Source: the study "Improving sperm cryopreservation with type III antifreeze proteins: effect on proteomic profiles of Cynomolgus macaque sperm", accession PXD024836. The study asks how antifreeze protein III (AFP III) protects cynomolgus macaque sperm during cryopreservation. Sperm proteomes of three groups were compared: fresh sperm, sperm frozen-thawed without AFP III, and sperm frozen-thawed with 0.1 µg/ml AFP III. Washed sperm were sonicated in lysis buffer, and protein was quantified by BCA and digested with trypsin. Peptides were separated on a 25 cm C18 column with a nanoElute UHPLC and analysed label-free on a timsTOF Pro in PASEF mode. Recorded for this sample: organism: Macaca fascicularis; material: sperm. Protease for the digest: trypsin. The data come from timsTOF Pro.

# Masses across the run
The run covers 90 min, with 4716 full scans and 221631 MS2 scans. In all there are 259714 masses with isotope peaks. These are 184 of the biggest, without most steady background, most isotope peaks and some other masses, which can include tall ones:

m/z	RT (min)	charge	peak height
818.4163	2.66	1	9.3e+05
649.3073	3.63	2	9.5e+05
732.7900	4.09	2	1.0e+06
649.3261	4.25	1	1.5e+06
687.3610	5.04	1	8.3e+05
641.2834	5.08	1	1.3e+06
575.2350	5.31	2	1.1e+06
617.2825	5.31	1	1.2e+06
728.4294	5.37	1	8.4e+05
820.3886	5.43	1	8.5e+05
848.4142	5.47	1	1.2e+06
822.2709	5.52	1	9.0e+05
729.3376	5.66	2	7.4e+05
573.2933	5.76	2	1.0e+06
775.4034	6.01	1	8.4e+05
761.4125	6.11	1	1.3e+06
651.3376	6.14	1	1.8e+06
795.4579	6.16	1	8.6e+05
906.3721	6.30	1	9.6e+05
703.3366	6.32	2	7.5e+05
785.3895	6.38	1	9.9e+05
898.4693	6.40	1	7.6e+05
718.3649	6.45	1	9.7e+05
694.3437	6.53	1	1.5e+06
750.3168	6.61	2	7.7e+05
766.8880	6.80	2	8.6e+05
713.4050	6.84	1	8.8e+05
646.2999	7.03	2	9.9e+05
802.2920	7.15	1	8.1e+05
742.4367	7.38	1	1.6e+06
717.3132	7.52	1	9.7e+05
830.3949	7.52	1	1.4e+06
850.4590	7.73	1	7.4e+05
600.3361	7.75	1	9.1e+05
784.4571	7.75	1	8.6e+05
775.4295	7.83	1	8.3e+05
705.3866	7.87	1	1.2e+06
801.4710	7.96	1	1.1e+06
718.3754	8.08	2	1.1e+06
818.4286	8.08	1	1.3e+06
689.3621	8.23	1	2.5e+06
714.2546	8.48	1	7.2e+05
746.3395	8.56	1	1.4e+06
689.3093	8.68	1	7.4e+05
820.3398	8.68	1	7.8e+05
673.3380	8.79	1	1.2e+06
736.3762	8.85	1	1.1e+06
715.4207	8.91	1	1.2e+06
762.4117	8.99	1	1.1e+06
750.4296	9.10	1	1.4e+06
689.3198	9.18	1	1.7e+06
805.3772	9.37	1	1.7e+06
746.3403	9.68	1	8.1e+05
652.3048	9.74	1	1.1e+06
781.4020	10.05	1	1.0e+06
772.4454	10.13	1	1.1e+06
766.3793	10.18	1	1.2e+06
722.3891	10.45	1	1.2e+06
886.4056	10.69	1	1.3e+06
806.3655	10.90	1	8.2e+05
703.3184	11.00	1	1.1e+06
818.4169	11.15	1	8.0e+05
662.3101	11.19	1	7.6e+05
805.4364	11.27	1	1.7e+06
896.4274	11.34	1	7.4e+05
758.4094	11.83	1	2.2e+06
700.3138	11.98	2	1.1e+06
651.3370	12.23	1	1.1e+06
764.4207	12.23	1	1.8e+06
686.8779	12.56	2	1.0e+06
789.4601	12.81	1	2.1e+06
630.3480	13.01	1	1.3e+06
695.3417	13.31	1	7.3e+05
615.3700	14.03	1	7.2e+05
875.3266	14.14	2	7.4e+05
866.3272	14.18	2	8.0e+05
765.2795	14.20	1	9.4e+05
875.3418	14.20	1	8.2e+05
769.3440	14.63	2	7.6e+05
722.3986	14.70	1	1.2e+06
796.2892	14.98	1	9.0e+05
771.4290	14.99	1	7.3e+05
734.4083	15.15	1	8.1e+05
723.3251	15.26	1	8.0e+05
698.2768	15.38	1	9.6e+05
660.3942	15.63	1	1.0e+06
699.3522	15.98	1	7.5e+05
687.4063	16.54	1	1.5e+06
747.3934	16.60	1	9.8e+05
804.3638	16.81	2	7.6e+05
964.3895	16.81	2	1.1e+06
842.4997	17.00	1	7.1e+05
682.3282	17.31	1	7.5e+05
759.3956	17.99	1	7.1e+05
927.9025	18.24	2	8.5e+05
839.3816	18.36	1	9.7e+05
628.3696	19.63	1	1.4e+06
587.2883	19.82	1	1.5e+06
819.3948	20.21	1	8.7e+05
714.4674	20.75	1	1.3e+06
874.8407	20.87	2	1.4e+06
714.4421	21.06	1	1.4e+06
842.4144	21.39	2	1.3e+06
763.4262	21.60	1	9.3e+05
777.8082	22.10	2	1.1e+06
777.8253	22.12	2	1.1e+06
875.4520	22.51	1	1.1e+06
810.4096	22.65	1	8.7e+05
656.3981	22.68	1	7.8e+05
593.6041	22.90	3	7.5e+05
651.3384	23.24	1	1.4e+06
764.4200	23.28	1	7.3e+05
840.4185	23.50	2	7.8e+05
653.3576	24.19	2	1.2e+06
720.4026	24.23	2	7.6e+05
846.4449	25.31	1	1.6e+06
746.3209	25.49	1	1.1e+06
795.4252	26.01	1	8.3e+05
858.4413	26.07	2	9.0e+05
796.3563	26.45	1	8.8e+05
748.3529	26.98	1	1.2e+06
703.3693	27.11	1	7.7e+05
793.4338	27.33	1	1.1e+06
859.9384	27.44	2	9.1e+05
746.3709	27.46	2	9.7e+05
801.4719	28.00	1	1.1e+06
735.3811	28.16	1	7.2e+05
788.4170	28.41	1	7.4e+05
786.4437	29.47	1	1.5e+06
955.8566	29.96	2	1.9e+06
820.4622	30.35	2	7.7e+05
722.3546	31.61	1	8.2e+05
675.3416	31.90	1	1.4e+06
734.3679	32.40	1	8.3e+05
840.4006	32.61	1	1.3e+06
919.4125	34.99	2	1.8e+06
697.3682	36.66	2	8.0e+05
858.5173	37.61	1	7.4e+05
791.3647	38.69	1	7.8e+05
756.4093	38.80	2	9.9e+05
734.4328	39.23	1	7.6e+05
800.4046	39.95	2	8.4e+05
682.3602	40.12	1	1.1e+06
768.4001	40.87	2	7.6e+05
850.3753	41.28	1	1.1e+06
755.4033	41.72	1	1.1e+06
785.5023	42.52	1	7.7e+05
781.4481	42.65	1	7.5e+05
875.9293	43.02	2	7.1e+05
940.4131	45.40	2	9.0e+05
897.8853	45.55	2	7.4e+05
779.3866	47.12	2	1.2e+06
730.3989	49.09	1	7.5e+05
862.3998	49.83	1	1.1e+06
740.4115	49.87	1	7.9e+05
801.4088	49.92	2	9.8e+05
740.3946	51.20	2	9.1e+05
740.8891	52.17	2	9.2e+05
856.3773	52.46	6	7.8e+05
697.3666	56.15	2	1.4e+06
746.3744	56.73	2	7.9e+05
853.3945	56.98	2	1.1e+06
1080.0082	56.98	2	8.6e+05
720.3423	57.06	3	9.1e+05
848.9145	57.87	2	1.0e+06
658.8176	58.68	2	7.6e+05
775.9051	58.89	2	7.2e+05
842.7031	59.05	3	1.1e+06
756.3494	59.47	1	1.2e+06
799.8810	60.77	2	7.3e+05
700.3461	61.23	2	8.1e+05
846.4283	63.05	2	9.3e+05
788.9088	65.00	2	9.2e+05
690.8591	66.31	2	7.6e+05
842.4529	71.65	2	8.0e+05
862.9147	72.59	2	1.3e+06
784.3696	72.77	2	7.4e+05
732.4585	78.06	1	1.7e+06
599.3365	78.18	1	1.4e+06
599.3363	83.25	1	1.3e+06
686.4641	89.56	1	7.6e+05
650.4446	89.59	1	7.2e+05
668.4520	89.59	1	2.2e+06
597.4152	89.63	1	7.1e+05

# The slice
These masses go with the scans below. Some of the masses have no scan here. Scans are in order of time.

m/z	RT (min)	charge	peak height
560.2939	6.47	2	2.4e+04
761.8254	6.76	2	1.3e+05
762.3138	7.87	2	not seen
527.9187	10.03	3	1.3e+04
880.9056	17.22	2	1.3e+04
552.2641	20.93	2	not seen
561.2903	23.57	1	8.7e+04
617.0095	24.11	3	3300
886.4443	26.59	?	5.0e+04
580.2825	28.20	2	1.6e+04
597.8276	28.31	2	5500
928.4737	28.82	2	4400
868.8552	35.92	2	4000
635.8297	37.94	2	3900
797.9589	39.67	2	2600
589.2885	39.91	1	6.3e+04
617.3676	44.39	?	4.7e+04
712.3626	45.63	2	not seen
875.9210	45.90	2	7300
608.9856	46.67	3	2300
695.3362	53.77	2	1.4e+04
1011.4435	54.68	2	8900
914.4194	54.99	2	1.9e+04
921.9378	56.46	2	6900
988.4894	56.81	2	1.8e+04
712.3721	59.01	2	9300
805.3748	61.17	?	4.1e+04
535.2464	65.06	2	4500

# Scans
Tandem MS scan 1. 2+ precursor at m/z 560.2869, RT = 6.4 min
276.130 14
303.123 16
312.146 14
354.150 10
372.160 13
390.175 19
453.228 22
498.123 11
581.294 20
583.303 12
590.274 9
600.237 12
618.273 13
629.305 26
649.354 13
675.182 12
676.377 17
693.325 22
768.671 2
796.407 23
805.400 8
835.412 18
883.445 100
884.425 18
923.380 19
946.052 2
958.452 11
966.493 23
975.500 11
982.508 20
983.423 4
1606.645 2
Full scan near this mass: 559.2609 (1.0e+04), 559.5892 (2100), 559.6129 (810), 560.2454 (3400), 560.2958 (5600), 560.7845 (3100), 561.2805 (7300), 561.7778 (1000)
Potential peptides:
  HVSFHHSIR, probability 0.99
Fragment matches: b4-H2O = 453.228, b5-H2O = 590.274, y5 = 649.354, y6 = 796.407, y7 = 883.445, y8 = 982.508

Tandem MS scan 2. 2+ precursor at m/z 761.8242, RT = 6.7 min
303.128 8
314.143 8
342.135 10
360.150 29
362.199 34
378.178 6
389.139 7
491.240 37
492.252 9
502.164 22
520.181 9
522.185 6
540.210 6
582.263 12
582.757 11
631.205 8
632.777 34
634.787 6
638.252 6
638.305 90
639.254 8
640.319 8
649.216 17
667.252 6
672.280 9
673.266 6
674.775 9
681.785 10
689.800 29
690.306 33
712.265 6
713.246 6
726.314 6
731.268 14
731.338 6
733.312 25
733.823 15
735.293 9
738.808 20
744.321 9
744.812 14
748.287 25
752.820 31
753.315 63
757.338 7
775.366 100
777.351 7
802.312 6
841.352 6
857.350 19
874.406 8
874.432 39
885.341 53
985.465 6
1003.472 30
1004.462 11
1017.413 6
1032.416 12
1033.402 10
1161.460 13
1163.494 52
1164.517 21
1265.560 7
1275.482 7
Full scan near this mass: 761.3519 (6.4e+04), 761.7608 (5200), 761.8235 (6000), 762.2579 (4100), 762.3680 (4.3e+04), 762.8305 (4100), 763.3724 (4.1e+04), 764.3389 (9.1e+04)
Potential peptides:
  GSNTC[Carbamidomethyl]EVHFENTK, probability 0.99
Fragment matches: int SNT = 303.128, b4-H2O = 342.135, b4 = 360.150, y3 = 362.199, y4 = 491.240, b5-H2O = 502.164, b5 = 520.181, y9++ = 582.263, b6-H2O = 631.205, y10++ = 632.777, b11++ = 638.252, y5 = 638.305, b6 = 649.216, y11++ = 689.800, y11++ M+1 = 690.306, b7-NH3 = 731.268, y12++ = 733.312, b7 = 748.287, p-H2O++ = 752.820, p-NH3++ = 753.315, y6 = 775.366, a8 = 857.350, y7 = 874.432, b8 = 885.341, y8-H2O = 985.465, y8 = 1003.472, b9 = 1032.416, b10 = 1161.460, y9 = 1163.494, b11 = 1275.482

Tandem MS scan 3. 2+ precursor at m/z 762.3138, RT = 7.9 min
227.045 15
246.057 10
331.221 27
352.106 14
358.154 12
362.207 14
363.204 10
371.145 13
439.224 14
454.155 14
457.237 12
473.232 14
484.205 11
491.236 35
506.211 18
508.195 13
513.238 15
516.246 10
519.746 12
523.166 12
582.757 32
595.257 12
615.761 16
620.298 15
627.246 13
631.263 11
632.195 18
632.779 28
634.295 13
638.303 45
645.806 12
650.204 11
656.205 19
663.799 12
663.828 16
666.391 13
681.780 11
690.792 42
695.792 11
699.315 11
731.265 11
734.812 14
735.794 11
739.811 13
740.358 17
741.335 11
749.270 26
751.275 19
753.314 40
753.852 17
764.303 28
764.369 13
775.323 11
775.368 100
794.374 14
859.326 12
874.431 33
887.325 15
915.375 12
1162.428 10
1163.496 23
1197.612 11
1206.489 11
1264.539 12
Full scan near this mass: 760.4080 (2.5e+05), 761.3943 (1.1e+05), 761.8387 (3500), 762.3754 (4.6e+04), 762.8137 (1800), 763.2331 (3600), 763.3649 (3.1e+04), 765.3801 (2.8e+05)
Relative to scan 2, the neutral mass is about 0.98 Da heavier. Shared peaks include that scan's y3, y4, y5, y6, y7, y9 and y10++. Shifted by that mass: scan 2's b6 to 650.204, b7 to 749.270, b10 to 1162.428.
Potential peptides:
  GSN[Deamidated]TC[Carbamidomethyl]EVHFENTK, probability 0.95
Fragment matches: y3 = 362.207, y4-H2O = 473.232, y4 = 491.236, b9-H2O++ = 508.195, int EVHF = 513.238, y5-H2O = 620.298, b6-H2O = 632.195, y10++ = 632.779, y5 = 638.303, b6 = 650.204, y11-NH3++ = 681.780, b7-H2O = 731.265, b7 = 749.270, p-H2O++ = 753.314, y6 = 775.368, y7 = 874.431, b10 = 1162.428, y9 = 1163.496, y10 = 1264.539

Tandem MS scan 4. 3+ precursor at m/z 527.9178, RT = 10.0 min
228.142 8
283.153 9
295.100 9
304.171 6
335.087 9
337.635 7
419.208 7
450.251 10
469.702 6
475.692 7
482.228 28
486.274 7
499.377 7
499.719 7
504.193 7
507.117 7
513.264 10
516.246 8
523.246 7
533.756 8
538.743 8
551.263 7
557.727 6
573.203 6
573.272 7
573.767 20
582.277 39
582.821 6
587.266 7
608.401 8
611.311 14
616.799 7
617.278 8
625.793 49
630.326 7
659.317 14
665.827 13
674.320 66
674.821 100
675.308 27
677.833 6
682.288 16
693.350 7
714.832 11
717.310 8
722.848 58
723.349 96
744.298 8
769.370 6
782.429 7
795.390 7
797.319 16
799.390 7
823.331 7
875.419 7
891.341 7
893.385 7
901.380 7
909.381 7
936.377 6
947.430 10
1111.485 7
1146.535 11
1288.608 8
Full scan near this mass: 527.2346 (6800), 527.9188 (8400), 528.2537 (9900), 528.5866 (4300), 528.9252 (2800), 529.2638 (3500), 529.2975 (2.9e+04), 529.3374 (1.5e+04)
Potential peptides:
  HPPSPIRDEC[Carbamidomethyl]FAR, probability 0.99
Fragment matches: y2-H2O = 228.142, a3 = 304.171, b4 = 419.208, b5 = 516.246, y8++ = 533.756, y9-H2O++ = 573.272, y9-NH3++ = 573.767, y9++ = 582.277, int PIRDE = 611.311, y10-H2O++ = 616.799, y10-NH3++ = 617.278, y10++ = 625.793, y11++ = 674.320, y11++ M+1 = 674.821, y5 = 682.288, y12++ = 722.848, y12++ M+1 = 723.349, y6 = 797.319, y7-NH3 = 936.377, y9-NH3 = 1146.535

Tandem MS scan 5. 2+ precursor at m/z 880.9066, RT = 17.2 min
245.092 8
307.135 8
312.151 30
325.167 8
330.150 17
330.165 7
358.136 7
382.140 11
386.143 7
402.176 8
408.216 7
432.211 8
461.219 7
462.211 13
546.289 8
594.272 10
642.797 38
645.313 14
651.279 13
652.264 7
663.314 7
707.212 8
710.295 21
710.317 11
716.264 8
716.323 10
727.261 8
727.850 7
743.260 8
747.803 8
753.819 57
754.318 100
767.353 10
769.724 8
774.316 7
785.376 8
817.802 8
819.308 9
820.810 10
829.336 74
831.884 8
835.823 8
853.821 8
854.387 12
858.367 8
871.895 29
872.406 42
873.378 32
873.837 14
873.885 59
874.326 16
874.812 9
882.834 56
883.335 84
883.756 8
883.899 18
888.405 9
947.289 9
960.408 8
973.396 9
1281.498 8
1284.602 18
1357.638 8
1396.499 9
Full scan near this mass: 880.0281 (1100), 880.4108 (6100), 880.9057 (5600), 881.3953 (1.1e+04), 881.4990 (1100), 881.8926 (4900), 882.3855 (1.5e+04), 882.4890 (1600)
Potential peptides:
  EVTFPANHTISQEC[Carbamidomethyl]K, probability 0.90
Fragment matches: b3-H2O = 312.151, b3 = 330.165, y10++ = 594.272, y11++ = 642.797, b6 = 645.313, y5 = 651.279, b13++ = 727.850, p-H2O++ = 871.895, p-NH3++ = 872.406, y11 = 1284.602

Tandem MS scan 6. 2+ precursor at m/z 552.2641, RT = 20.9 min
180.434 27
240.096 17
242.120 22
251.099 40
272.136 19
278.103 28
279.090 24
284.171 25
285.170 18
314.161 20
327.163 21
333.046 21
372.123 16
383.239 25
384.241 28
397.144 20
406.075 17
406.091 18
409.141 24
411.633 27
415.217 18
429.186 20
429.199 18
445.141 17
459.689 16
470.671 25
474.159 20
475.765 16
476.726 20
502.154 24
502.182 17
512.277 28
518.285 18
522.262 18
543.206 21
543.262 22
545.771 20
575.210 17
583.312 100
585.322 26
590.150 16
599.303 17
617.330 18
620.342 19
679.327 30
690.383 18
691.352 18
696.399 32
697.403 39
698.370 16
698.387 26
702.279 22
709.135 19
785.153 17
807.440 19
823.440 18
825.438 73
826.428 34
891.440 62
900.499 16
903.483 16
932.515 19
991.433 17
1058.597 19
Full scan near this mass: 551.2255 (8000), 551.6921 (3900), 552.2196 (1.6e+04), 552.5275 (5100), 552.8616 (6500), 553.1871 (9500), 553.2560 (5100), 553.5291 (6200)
Potential peptides:
  DYELAEVHK, probability 0.99
Fragment matches: a2 = 251.099, b2 = 279.090, y2 = 284.171, y3 = 383.239, y4 = 512.277, p-H2O++ = 543.262, y5 = 583.312, y6 = 696.399, y7-H2O = 807.440, y7 = 825.438

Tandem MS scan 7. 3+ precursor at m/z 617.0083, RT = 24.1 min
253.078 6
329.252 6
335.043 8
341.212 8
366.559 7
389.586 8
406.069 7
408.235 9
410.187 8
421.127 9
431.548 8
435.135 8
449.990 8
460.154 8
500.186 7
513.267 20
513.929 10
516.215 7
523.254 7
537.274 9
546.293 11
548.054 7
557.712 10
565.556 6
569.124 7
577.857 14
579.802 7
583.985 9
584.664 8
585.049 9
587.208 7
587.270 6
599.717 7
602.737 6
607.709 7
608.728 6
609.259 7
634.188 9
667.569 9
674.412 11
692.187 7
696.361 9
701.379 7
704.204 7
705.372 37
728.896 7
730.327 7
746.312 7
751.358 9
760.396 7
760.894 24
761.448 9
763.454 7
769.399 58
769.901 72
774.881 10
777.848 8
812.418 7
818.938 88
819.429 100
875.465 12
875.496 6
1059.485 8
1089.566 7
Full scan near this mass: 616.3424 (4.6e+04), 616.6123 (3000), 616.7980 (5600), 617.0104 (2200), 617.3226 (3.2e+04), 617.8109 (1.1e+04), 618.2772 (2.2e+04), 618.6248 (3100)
Potential peptides:
  VLVQEERPHSLSSLVR, probability 0.90
Fragment matches: y13+++ = 513.267, y14+++ = 546.293, b10-NH3++ = 579.802, y15+++ = 583.985, y6 = 674.412, y12-H2O++ = 696.361, y12++ = 705.372, y13-H2O++ = 760.396, y13-NH3++ = 760.894, y7 = 761.448, y13++ = 769.399, y13++ M+1 = 769.901, y14++ = 818.938, y15++ = 875.496

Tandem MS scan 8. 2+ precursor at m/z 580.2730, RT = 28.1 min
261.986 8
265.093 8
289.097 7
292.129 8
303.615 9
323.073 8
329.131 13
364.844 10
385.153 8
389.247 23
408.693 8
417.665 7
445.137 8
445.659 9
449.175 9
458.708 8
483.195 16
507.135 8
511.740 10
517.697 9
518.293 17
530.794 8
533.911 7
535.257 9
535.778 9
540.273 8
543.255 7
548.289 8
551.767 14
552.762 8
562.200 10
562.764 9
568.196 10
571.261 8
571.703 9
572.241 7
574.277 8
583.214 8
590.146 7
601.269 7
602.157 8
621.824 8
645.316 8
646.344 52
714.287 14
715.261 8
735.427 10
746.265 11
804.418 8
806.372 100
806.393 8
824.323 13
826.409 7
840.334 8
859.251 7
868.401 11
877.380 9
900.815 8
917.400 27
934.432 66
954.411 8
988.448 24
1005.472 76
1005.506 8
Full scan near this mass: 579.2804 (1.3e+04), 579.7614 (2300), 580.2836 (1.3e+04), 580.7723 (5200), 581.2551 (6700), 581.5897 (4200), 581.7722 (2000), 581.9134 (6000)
Potential peptides:
  GPAQC[Carbamidomethyl]QETIR, probability 0.99
Fragment matches: y3 = 389.247, y7-H2O++ = 458.708, y4 = 518.293, y9-NH3++ = 543.255, y9++ = 551.767, p-H2O++ = 571.261, y5 = 646.344, y6 = 806.372, y7-NH3 = 917.400, y7 = 934.432, y8-NH3 = 988.448, y8 = 1005.472

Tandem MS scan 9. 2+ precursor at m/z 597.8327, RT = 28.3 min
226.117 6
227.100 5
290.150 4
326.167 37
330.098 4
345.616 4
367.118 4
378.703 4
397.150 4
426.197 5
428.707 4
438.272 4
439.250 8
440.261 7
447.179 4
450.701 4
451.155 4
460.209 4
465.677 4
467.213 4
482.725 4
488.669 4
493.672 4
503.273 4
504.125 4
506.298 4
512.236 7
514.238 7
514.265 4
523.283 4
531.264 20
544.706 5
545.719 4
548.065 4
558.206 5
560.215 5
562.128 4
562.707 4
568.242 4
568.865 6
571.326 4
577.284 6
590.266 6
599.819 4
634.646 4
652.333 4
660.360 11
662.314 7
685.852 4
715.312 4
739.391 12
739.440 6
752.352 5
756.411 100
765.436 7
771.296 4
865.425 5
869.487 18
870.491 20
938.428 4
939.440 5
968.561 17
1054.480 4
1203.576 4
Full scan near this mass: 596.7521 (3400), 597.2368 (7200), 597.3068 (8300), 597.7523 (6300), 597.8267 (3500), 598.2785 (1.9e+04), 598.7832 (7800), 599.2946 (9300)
Potential peptides:
  PEVLPKPQMR, probability 0.75
  something else, probability 0.25
Fragment matches: int PQ = 226.117, b2 = 227.100, b3 = 326.167, b4 = 439.250, y4-NH3 = 514.238, y4 = 531.264, y6-NH3 = 739.391, y6 = 756.411, y7 = 869.487, y7 M+1 = 870.491, y8 = 968.561

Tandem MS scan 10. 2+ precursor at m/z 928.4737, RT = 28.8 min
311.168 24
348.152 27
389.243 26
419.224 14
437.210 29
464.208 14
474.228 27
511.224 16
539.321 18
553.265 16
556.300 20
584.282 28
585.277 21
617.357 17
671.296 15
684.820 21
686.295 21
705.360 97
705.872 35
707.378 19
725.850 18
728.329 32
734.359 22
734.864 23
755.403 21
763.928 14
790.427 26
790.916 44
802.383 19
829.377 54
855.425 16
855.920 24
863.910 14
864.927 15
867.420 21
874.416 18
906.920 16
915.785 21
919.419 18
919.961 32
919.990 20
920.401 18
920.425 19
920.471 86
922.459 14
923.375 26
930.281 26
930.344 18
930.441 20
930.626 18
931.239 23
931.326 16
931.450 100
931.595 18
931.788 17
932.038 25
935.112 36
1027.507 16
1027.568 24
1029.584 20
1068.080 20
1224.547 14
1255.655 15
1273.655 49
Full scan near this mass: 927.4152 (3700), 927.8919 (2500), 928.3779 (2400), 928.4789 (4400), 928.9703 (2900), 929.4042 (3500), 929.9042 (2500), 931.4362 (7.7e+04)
Potential peptides:
  FEAVHSGTPVTNNLLEK, probability 0.98
Fragment matches: b3 = 348.152, y3 = 389.243, int EAVH = 437.210, y10-NH3++ = 556.300, b5 = 584.282, b6 = 671.296, y13++ = 705.360, b14-NH3++ = 725.850, b7 = 728.329, b14++ = 734.359, b14++ M+1 = 734.864, y15++ = 790.427, b15++ = 790.916, b8 = 829.377, b16++ = 855.425, b16++ M+1 = 855.920, p-NH3++ = 919.961, y9 = 1027.568, y12-NH3 = 1255.655

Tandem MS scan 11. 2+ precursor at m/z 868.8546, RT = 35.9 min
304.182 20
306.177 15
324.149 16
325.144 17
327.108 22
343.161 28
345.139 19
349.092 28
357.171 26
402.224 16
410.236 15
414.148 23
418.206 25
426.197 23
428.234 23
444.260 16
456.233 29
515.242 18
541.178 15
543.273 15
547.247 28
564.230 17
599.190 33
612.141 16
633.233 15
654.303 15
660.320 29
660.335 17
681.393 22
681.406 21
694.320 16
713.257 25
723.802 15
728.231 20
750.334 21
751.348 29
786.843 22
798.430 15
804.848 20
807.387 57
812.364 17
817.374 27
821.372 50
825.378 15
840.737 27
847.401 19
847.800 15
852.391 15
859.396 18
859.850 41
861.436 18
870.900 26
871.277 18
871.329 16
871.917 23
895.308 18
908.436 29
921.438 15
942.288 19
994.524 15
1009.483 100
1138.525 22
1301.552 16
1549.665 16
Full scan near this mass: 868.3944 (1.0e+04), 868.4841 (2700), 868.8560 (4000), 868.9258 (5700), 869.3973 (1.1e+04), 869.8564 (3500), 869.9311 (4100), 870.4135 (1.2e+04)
Potential peptides:
  MGC[Carbamidomethyl]SYETTFLEDQR, probability 0.99
Fragment matches: b3 = 349.092, y3 = 418.206, y4 = 547.247, b5 = 599.190, y5 = 660.320, b6 = 728.231, y6 = 807.387, p-H2O++ = 859.850, y7 = 908.436, y8 = 1009.483, y9 = 1138.525

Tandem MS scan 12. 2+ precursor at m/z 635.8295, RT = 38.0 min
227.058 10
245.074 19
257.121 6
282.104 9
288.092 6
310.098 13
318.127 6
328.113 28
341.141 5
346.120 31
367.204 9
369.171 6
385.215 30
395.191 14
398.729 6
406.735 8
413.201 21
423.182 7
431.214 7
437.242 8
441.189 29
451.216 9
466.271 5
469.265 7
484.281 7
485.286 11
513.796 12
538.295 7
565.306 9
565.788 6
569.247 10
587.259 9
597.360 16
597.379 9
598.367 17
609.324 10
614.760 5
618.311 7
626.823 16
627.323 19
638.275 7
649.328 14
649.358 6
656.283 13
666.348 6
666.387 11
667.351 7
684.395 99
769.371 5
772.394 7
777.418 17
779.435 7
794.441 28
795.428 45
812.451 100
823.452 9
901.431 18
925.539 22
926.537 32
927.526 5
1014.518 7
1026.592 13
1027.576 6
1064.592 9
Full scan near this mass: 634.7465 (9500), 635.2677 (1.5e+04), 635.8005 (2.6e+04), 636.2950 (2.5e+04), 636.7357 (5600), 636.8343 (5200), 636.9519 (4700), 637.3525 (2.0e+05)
Potential peptides:
  EDTLQSLVHTK, probability 0.99
Fragment matches: b2 = 245.074, a3 = 318.127, b3-H2O = 328.113, b3 = 346.120, y3-H2O = 367.204, y3 = 385.215, y7++ = 406.735, b4-H2O = 441.189, y4-H2O = 466.271, y4 = 484.281, y9++ = 513.796, b5-H2O = 569.247, b5 = 587.259, y5 = 597.379, p-H2O++ = 626.823, p-NH3++ = 627.323, b6-H2O = 656.283, y6-H2O = 666.387, y6 = 684.395, b7-H2O = 769.371, y7-H2O = 794.441, y7-NH3 = 795.428, y7 = 812.451, y8 = 925.539, y9 = 1026.592

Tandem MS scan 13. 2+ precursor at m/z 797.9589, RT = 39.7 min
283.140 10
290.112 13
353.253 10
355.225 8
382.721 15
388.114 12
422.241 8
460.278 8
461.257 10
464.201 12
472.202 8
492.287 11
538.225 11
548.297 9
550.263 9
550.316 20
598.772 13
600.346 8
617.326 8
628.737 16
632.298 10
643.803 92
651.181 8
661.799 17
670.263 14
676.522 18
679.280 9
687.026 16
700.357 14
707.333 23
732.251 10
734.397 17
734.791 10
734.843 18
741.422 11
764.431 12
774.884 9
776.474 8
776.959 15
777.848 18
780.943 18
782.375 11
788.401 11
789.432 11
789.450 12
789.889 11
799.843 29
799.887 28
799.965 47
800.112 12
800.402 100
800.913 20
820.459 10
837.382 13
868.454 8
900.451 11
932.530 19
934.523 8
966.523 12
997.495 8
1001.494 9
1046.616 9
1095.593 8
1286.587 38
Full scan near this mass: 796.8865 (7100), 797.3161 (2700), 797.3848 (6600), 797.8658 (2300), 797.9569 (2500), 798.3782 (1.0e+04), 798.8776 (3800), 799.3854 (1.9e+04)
Potential peptides:
  LK[Carbamyl]HQILSALSQVSK, probability 0.25
  LKHQILSALSQVSK[Carbamyl], probability 0.10
  something else, probability 0.65
Fragment matches for the leading candidate: b3 = 422.241, y5 = 548.297, b4 = 550.316, y13++ = 741.422, b6 = 776.474, p-NH3++ = 789.450, y9 = 932.530

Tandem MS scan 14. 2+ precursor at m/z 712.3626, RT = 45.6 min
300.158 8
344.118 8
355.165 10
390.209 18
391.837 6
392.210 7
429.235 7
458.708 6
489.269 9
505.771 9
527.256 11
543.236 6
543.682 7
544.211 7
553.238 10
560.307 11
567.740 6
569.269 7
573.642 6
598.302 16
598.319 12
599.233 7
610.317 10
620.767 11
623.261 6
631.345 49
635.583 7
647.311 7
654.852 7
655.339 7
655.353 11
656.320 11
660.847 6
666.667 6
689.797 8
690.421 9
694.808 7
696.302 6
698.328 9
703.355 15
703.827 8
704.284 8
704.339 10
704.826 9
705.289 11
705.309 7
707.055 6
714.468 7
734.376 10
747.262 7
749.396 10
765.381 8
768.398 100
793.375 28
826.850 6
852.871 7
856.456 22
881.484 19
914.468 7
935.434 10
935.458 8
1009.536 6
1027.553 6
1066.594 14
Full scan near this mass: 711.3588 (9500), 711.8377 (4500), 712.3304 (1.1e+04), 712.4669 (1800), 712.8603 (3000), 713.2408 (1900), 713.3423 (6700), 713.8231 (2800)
Potential peptides:
  DLADQLHAAVGASR, probability 0.99
Fragment matches: b3 = 300.158, y4 = 390.209, y5 = 489.269, b5 = 543.236, y6 = 560.307, y12++ = 598.319, y7 = 631.345, y13++ = 654.852, b6 = 656.320, p-H2O++ = 703.355, a7 = 765.381, y8 = 768.398, b7 = 793.375, y9 = 881.484, b9 = 935.458, y10 = 1009.536

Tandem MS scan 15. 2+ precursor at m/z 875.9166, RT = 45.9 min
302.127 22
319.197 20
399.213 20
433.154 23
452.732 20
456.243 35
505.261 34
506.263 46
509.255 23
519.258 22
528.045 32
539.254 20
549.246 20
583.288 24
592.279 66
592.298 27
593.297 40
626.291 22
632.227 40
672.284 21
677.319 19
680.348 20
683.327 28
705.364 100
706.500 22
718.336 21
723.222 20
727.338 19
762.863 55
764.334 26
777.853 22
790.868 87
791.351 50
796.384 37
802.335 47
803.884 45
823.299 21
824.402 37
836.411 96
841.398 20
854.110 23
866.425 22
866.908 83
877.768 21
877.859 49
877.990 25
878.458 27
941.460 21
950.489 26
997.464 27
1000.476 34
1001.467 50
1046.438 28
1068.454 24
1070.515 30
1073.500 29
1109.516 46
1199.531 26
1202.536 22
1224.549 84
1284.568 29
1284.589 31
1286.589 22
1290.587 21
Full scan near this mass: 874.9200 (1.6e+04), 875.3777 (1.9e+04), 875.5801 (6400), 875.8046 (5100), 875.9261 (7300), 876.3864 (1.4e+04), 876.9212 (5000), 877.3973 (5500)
Potential peptides:
  AVLDGADC[Carbamidomethyl]IMLSGETAK, probability 0.99
Fragment matches: y3 = 319.197, b5 = 456.243, y5 = 505.261, y6 = 592.298, y7 = 705.364, y15++ = 790.868, b8 = 802.335, y8 = 836.411, p-H2O++ = 866.908, b10 = 1046.438, y10 = 1109.516, y11 = 1224.549

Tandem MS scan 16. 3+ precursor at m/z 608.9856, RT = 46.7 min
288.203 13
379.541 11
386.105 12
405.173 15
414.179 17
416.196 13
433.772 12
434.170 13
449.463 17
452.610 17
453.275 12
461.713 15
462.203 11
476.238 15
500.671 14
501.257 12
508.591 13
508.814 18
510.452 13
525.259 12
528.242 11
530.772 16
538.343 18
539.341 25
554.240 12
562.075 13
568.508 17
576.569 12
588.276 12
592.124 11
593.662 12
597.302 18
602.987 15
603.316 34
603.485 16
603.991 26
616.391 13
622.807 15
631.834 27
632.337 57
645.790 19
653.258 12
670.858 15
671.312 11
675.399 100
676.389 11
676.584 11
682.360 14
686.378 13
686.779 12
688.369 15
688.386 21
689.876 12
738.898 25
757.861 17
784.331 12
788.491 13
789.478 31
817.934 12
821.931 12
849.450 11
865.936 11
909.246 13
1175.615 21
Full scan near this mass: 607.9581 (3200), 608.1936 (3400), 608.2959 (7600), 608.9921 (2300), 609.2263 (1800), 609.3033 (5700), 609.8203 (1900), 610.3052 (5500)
Potential peptides:
  QGYTLSC[Carbamidomethyl]NLLHHLLR, probability 0.99
Fragment matches: y2 = 288.203, int TLSC[Carbamidomethyl] = 462.203, y4 = 538.343, p-H2O+++ = 602.987, p-NH3+++ = 603.316, y10++ = 631.834, y5 = 675.399, y11++ = 688.386, y12++ = 738.898, y6 = 788.491

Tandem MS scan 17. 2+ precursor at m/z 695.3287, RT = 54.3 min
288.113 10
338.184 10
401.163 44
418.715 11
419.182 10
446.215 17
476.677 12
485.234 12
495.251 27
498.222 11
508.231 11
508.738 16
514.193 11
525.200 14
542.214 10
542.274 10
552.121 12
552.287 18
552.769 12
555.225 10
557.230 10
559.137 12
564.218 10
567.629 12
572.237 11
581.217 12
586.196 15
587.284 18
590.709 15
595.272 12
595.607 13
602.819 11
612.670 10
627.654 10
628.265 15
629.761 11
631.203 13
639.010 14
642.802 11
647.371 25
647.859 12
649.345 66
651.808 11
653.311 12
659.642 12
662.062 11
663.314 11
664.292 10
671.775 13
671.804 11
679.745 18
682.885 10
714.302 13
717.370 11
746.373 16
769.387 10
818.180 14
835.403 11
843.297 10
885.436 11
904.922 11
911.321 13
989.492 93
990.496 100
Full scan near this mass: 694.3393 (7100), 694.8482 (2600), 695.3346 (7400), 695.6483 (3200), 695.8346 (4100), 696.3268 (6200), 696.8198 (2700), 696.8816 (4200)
Potential peptides:
  SPTDPGWPVFMR, probability 0.99
Fragment matches: b4 = 401.163, y8++ = 495.251, b5 = 498.222, y4 = 552.287, y9++ = 552.769, b6 = 555.225, y11-H2O++ = 642.802, y5 = 649.345, y11++ = 651.808, y8 = 989.492, y8 M+1 = 990.496

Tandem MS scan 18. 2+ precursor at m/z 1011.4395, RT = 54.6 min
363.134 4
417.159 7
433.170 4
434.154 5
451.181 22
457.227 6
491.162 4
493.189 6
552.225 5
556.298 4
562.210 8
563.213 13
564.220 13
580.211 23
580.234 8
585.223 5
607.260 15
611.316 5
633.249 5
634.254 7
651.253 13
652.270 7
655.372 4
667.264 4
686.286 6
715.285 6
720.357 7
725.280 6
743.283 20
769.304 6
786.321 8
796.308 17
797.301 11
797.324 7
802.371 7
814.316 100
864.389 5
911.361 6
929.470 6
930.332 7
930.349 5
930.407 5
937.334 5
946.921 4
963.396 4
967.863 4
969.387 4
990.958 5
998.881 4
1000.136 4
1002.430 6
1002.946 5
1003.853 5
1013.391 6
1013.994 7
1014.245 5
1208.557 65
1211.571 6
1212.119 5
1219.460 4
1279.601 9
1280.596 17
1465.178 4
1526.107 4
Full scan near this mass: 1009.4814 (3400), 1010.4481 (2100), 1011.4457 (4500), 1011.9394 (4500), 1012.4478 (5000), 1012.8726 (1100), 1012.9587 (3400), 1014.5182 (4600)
Potential peptides:
  YSEAEYAPPMYIAEMEK, probability 0.90
Fragment matches: int SEAE = 417.159, b4-H2O = 433.170, b4 = 451.181, int EAEY = 493.189, a5 = 552.225, b5-H2O = 562.210, b5 = 580.211, y5 = 607.260, a6 = 715.285, y6 = 720.357, b6-H2O = 725.280, b6 = 743.283, a7 = 786.321, b7-H2O = 796.308, b7 = 814.316, b8 = 911.361, p-H2O++ = 1002.430, p-NH3++ = 1002.946, y10 = 1208.557, y11 = 1279.601

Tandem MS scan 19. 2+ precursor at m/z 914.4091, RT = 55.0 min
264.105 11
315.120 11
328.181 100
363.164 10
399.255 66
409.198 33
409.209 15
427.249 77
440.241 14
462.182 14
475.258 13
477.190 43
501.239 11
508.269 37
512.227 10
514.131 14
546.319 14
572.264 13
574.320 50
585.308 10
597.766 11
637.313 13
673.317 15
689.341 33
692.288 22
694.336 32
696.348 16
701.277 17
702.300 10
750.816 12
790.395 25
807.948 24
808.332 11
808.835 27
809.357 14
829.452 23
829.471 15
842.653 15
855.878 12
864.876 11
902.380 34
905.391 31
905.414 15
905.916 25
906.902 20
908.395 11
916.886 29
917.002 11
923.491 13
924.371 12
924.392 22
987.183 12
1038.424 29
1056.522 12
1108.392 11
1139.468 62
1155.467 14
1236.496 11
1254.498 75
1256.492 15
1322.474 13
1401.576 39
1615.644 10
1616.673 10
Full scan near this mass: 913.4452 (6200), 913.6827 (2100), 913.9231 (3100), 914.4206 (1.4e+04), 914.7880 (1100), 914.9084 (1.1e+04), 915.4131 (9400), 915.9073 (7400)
Potential peptides:
  VIDVFDTNDDGEVDFK, probability 0.99
Fragment matches: b3 = 328.181, a4 = 399.255, y3 = 409.209, b4 = 427.249, int DVFD = 477.190, y4 = 508.269, a5 = 546.319, b5 = 574.320, y5 = 637.313, b6 = 689.341, y12-H2O++ = 692.288, y6 = 694.336, y12++ = 701.277, y13++ = 750.816, b7 = 790.395, y14++ = 808.332, y7 = 809.357, y15-H2O++ = 855.878, y15++ = 864.876, p-H2O++ = 905.414, p-H2O++ M+1 = 905.916, y8 = 924.392, y9 = 1038.424, y10 = 1139.468, y11-H2O = 1236.496, y11 = 1254.498, y12 = 1401.576, y14 = 1615.644

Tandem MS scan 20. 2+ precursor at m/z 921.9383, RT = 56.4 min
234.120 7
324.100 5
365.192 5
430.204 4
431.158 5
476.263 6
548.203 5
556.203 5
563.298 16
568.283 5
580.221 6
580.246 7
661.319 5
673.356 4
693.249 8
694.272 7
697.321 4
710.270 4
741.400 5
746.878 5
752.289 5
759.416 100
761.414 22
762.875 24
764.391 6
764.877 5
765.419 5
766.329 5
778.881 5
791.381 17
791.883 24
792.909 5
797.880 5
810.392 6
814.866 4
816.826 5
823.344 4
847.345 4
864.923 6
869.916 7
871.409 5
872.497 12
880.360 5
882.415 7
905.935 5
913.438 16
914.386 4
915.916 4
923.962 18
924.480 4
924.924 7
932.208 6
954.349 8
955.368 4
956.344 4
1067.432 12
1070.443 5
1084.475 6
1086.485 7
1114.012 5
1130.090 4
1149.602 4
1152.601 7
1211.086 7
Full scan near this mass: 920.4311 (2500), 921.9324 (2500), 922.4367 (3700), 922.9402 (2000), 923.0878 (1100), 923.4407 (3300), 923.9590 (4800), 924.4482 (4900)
Potential peptides:
  NFGPYDNYIPVSELSK, probability 0.99
Fragment matches: a2 = 234.120, y4 = 476.263, y5 = 563.298, b6 = 694.272, y7-H2O = 741.400, y7 = 759.416, y13++ = 762.875, int PYDNYI = 766.329, y14++ = 791.381, y14++ M+1 = 791.883, y15++ = 864.923, y8 = 872.497, p-NH3++ = 913.438, b8-NH3 = 954.349, b9-NH3 = 1067.432, b9 = 1084.475, y10 = 1149.602

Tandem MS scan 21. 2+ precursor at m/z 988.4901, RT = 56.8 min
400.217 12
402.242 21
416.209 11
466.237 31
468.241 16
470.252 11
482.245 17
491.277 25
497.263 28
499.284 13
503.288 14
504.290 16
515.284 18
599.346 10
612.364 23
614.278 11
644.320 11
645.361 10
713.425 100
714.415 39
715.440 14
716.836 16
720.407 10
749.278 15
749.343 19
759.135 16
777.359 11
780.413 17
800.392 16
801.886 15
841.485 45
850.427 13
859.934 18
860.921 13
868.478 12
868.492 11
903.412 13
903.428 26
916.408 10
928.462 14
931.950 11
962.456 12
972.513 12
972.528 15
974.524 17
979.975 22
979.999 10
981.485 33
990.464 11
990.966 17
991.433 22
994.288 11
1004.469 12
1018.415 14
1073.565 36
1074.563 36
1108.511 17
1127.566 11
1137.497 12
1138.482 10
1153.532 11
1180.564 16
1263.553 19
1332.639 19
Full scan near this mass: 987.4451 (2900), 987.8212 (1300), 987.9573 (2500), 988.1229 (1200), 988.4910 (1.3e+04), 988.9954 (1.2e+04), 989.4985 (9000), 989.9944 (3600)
Potential peptides:
  SGLTGVEMQTMQPLTNLR, probability 0.99
Fragment matches: y3 = 402.242, b5 = 416.209, b6-H2O = 497.263, y4 = 503.288, b6 = 515.284, y5-NH3 = 599.346, b7 = 644.320, y6 = 713.425, y14-H2O++ = 800.392, y7 = 841.485, y15++ = 859.934, b9 = 903.428, y8 = 972.528, p-NH3++ = 979.999, b10 = 1004.469, y9 = 1073.565, y9 M+1 = 1074.563, b12 = 1263.553
Another precursor seems to contribute: IVATNLNAAEEALEAYQR [z=2] - y3 = 466.237, b5 = 499.284, b6 = 612.364, b9 = 868.478, y9 = 1108.511

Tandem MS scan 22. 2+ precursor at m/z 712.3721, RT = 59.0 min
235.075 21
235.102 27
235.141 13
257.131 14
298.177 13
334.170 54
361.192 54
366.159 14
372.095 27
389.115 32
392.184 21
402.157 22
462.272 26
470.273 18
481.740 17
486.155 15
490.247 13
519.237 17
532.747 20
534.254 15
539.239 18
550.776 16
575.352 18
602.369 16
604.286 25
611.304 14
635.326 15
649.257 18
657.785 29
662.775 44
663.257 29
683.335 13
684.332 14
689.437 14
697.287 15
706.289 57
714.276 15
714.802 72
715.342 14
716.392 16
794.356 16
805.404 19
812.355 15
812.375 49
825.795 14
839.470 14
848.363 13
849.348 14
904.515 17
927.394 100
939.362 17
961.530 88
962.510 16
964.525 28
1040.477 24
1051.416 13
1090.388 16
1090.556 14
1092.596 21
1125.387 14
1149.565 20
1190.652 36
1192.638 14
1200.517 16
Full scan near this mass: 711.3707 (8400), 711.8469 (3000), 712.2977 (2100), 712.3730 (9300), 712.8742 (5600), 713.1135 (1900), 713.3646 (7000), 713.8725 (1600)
Potential peptides:
  AYVEGESLLMALK, probability 0.80
  something else, probability 0.20
Fragment matches: b2 = 235.102, b3 = 334.170, y4 = 462.272, y5 = 575.352, y8 = 904.515, y9 = 961.530, y10 = 1090.556

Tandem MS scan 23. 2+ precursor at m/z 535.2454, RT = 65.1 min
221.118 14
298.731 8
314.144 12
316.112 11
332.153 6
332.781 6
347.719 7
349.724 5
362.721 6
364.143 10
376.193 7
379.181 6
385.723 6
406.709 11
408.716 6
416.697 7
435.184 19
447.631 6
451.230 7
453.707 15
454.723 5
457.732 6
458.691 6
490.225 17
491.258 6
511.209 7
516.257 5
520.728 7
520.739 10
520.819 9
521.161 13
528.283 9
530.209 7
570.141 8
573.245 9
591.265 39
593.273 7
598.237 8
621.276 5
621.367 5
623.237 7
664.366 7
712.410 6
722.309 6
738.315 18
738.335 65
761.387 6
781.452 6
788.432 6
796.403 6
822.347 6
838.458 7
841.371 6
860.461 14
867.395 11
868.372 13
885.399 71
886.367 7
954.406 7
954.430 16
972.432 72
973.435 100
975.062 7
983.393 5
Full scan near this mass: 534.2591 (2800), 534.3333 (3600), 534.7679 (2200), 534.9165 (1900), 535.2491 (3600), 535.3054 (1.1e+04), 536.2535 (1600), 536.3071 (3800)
Potential peptides:
  PSFFTDAER, probability 0.99
Fragment matches: b3-H2O = 314.144, int DAE = 316.112, b3 = 332.153, int FTD = 364.143, int FTDA = 435.184, y4 = 490.225, int FFTD = 511.209, y5 = 591.265, y6 = 738.335, y7-H2O = 867.395, y7-NH3 = 868.372, y7 = 885.399, y8-H2O = 954.430, y8 = 972.432

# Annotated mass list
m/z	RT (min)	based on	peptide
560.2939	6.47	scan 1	HVSFHHSIR
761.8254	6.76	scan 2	GSNTC[Carbamidomethyl]EVHFENTK
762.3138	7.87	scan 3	GSN[Deamidated]TC[Carbamidomethyl]EVHFENTK
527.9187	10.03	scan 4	HPPSPIRDEC[Carbamidomethyl]FAR
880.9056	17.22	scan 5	EVTFPANHTISQEC[Carbamidomethyl]K
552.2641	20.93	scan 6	DYELAEVHK
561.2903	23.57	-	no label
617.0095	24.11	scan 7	VLVQEERPHSLSSLVR
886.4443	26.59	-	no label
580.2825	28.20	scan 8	GPAQC[Carbamidomethyl]QETIR
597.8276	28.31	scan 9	PEVLPKPQMR (uncertain)
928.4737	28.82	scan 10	FEAVHSGTPVTNNLLEK
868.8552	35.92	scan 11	MGC[Carbamidomethyl]SYETTFLEDQR
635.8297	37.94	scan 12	EDTLQSLVHTK
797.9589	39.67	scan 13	LK[Carbamyl]HQILSALSQVSK (only a guess)
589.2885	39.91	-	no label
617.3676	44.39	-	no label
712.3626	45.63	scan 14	DLADQLHAAVGASR
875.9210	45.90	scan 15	AVLDGADC[Carbamidomethyl]IMLSGETAK
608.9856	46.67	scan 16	QGYTLSC[Carbamidomethyl]NLLHHLLR
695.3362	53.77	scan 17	SPTDPGWPVFMR
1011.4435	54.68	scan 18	YSEAEYAPPMYIAEMEK
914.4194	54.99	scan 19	VIDVFDTNDDGEVDFK
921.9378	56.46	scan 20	NFGPYDNYIPVSELSK
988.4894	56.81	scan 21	SGLTGVEMQTMQPLTNLR
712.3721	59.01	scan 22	AYVEGESLLMALK (uncertain)
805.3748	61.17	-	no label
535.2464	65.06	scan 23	PSFFTDAER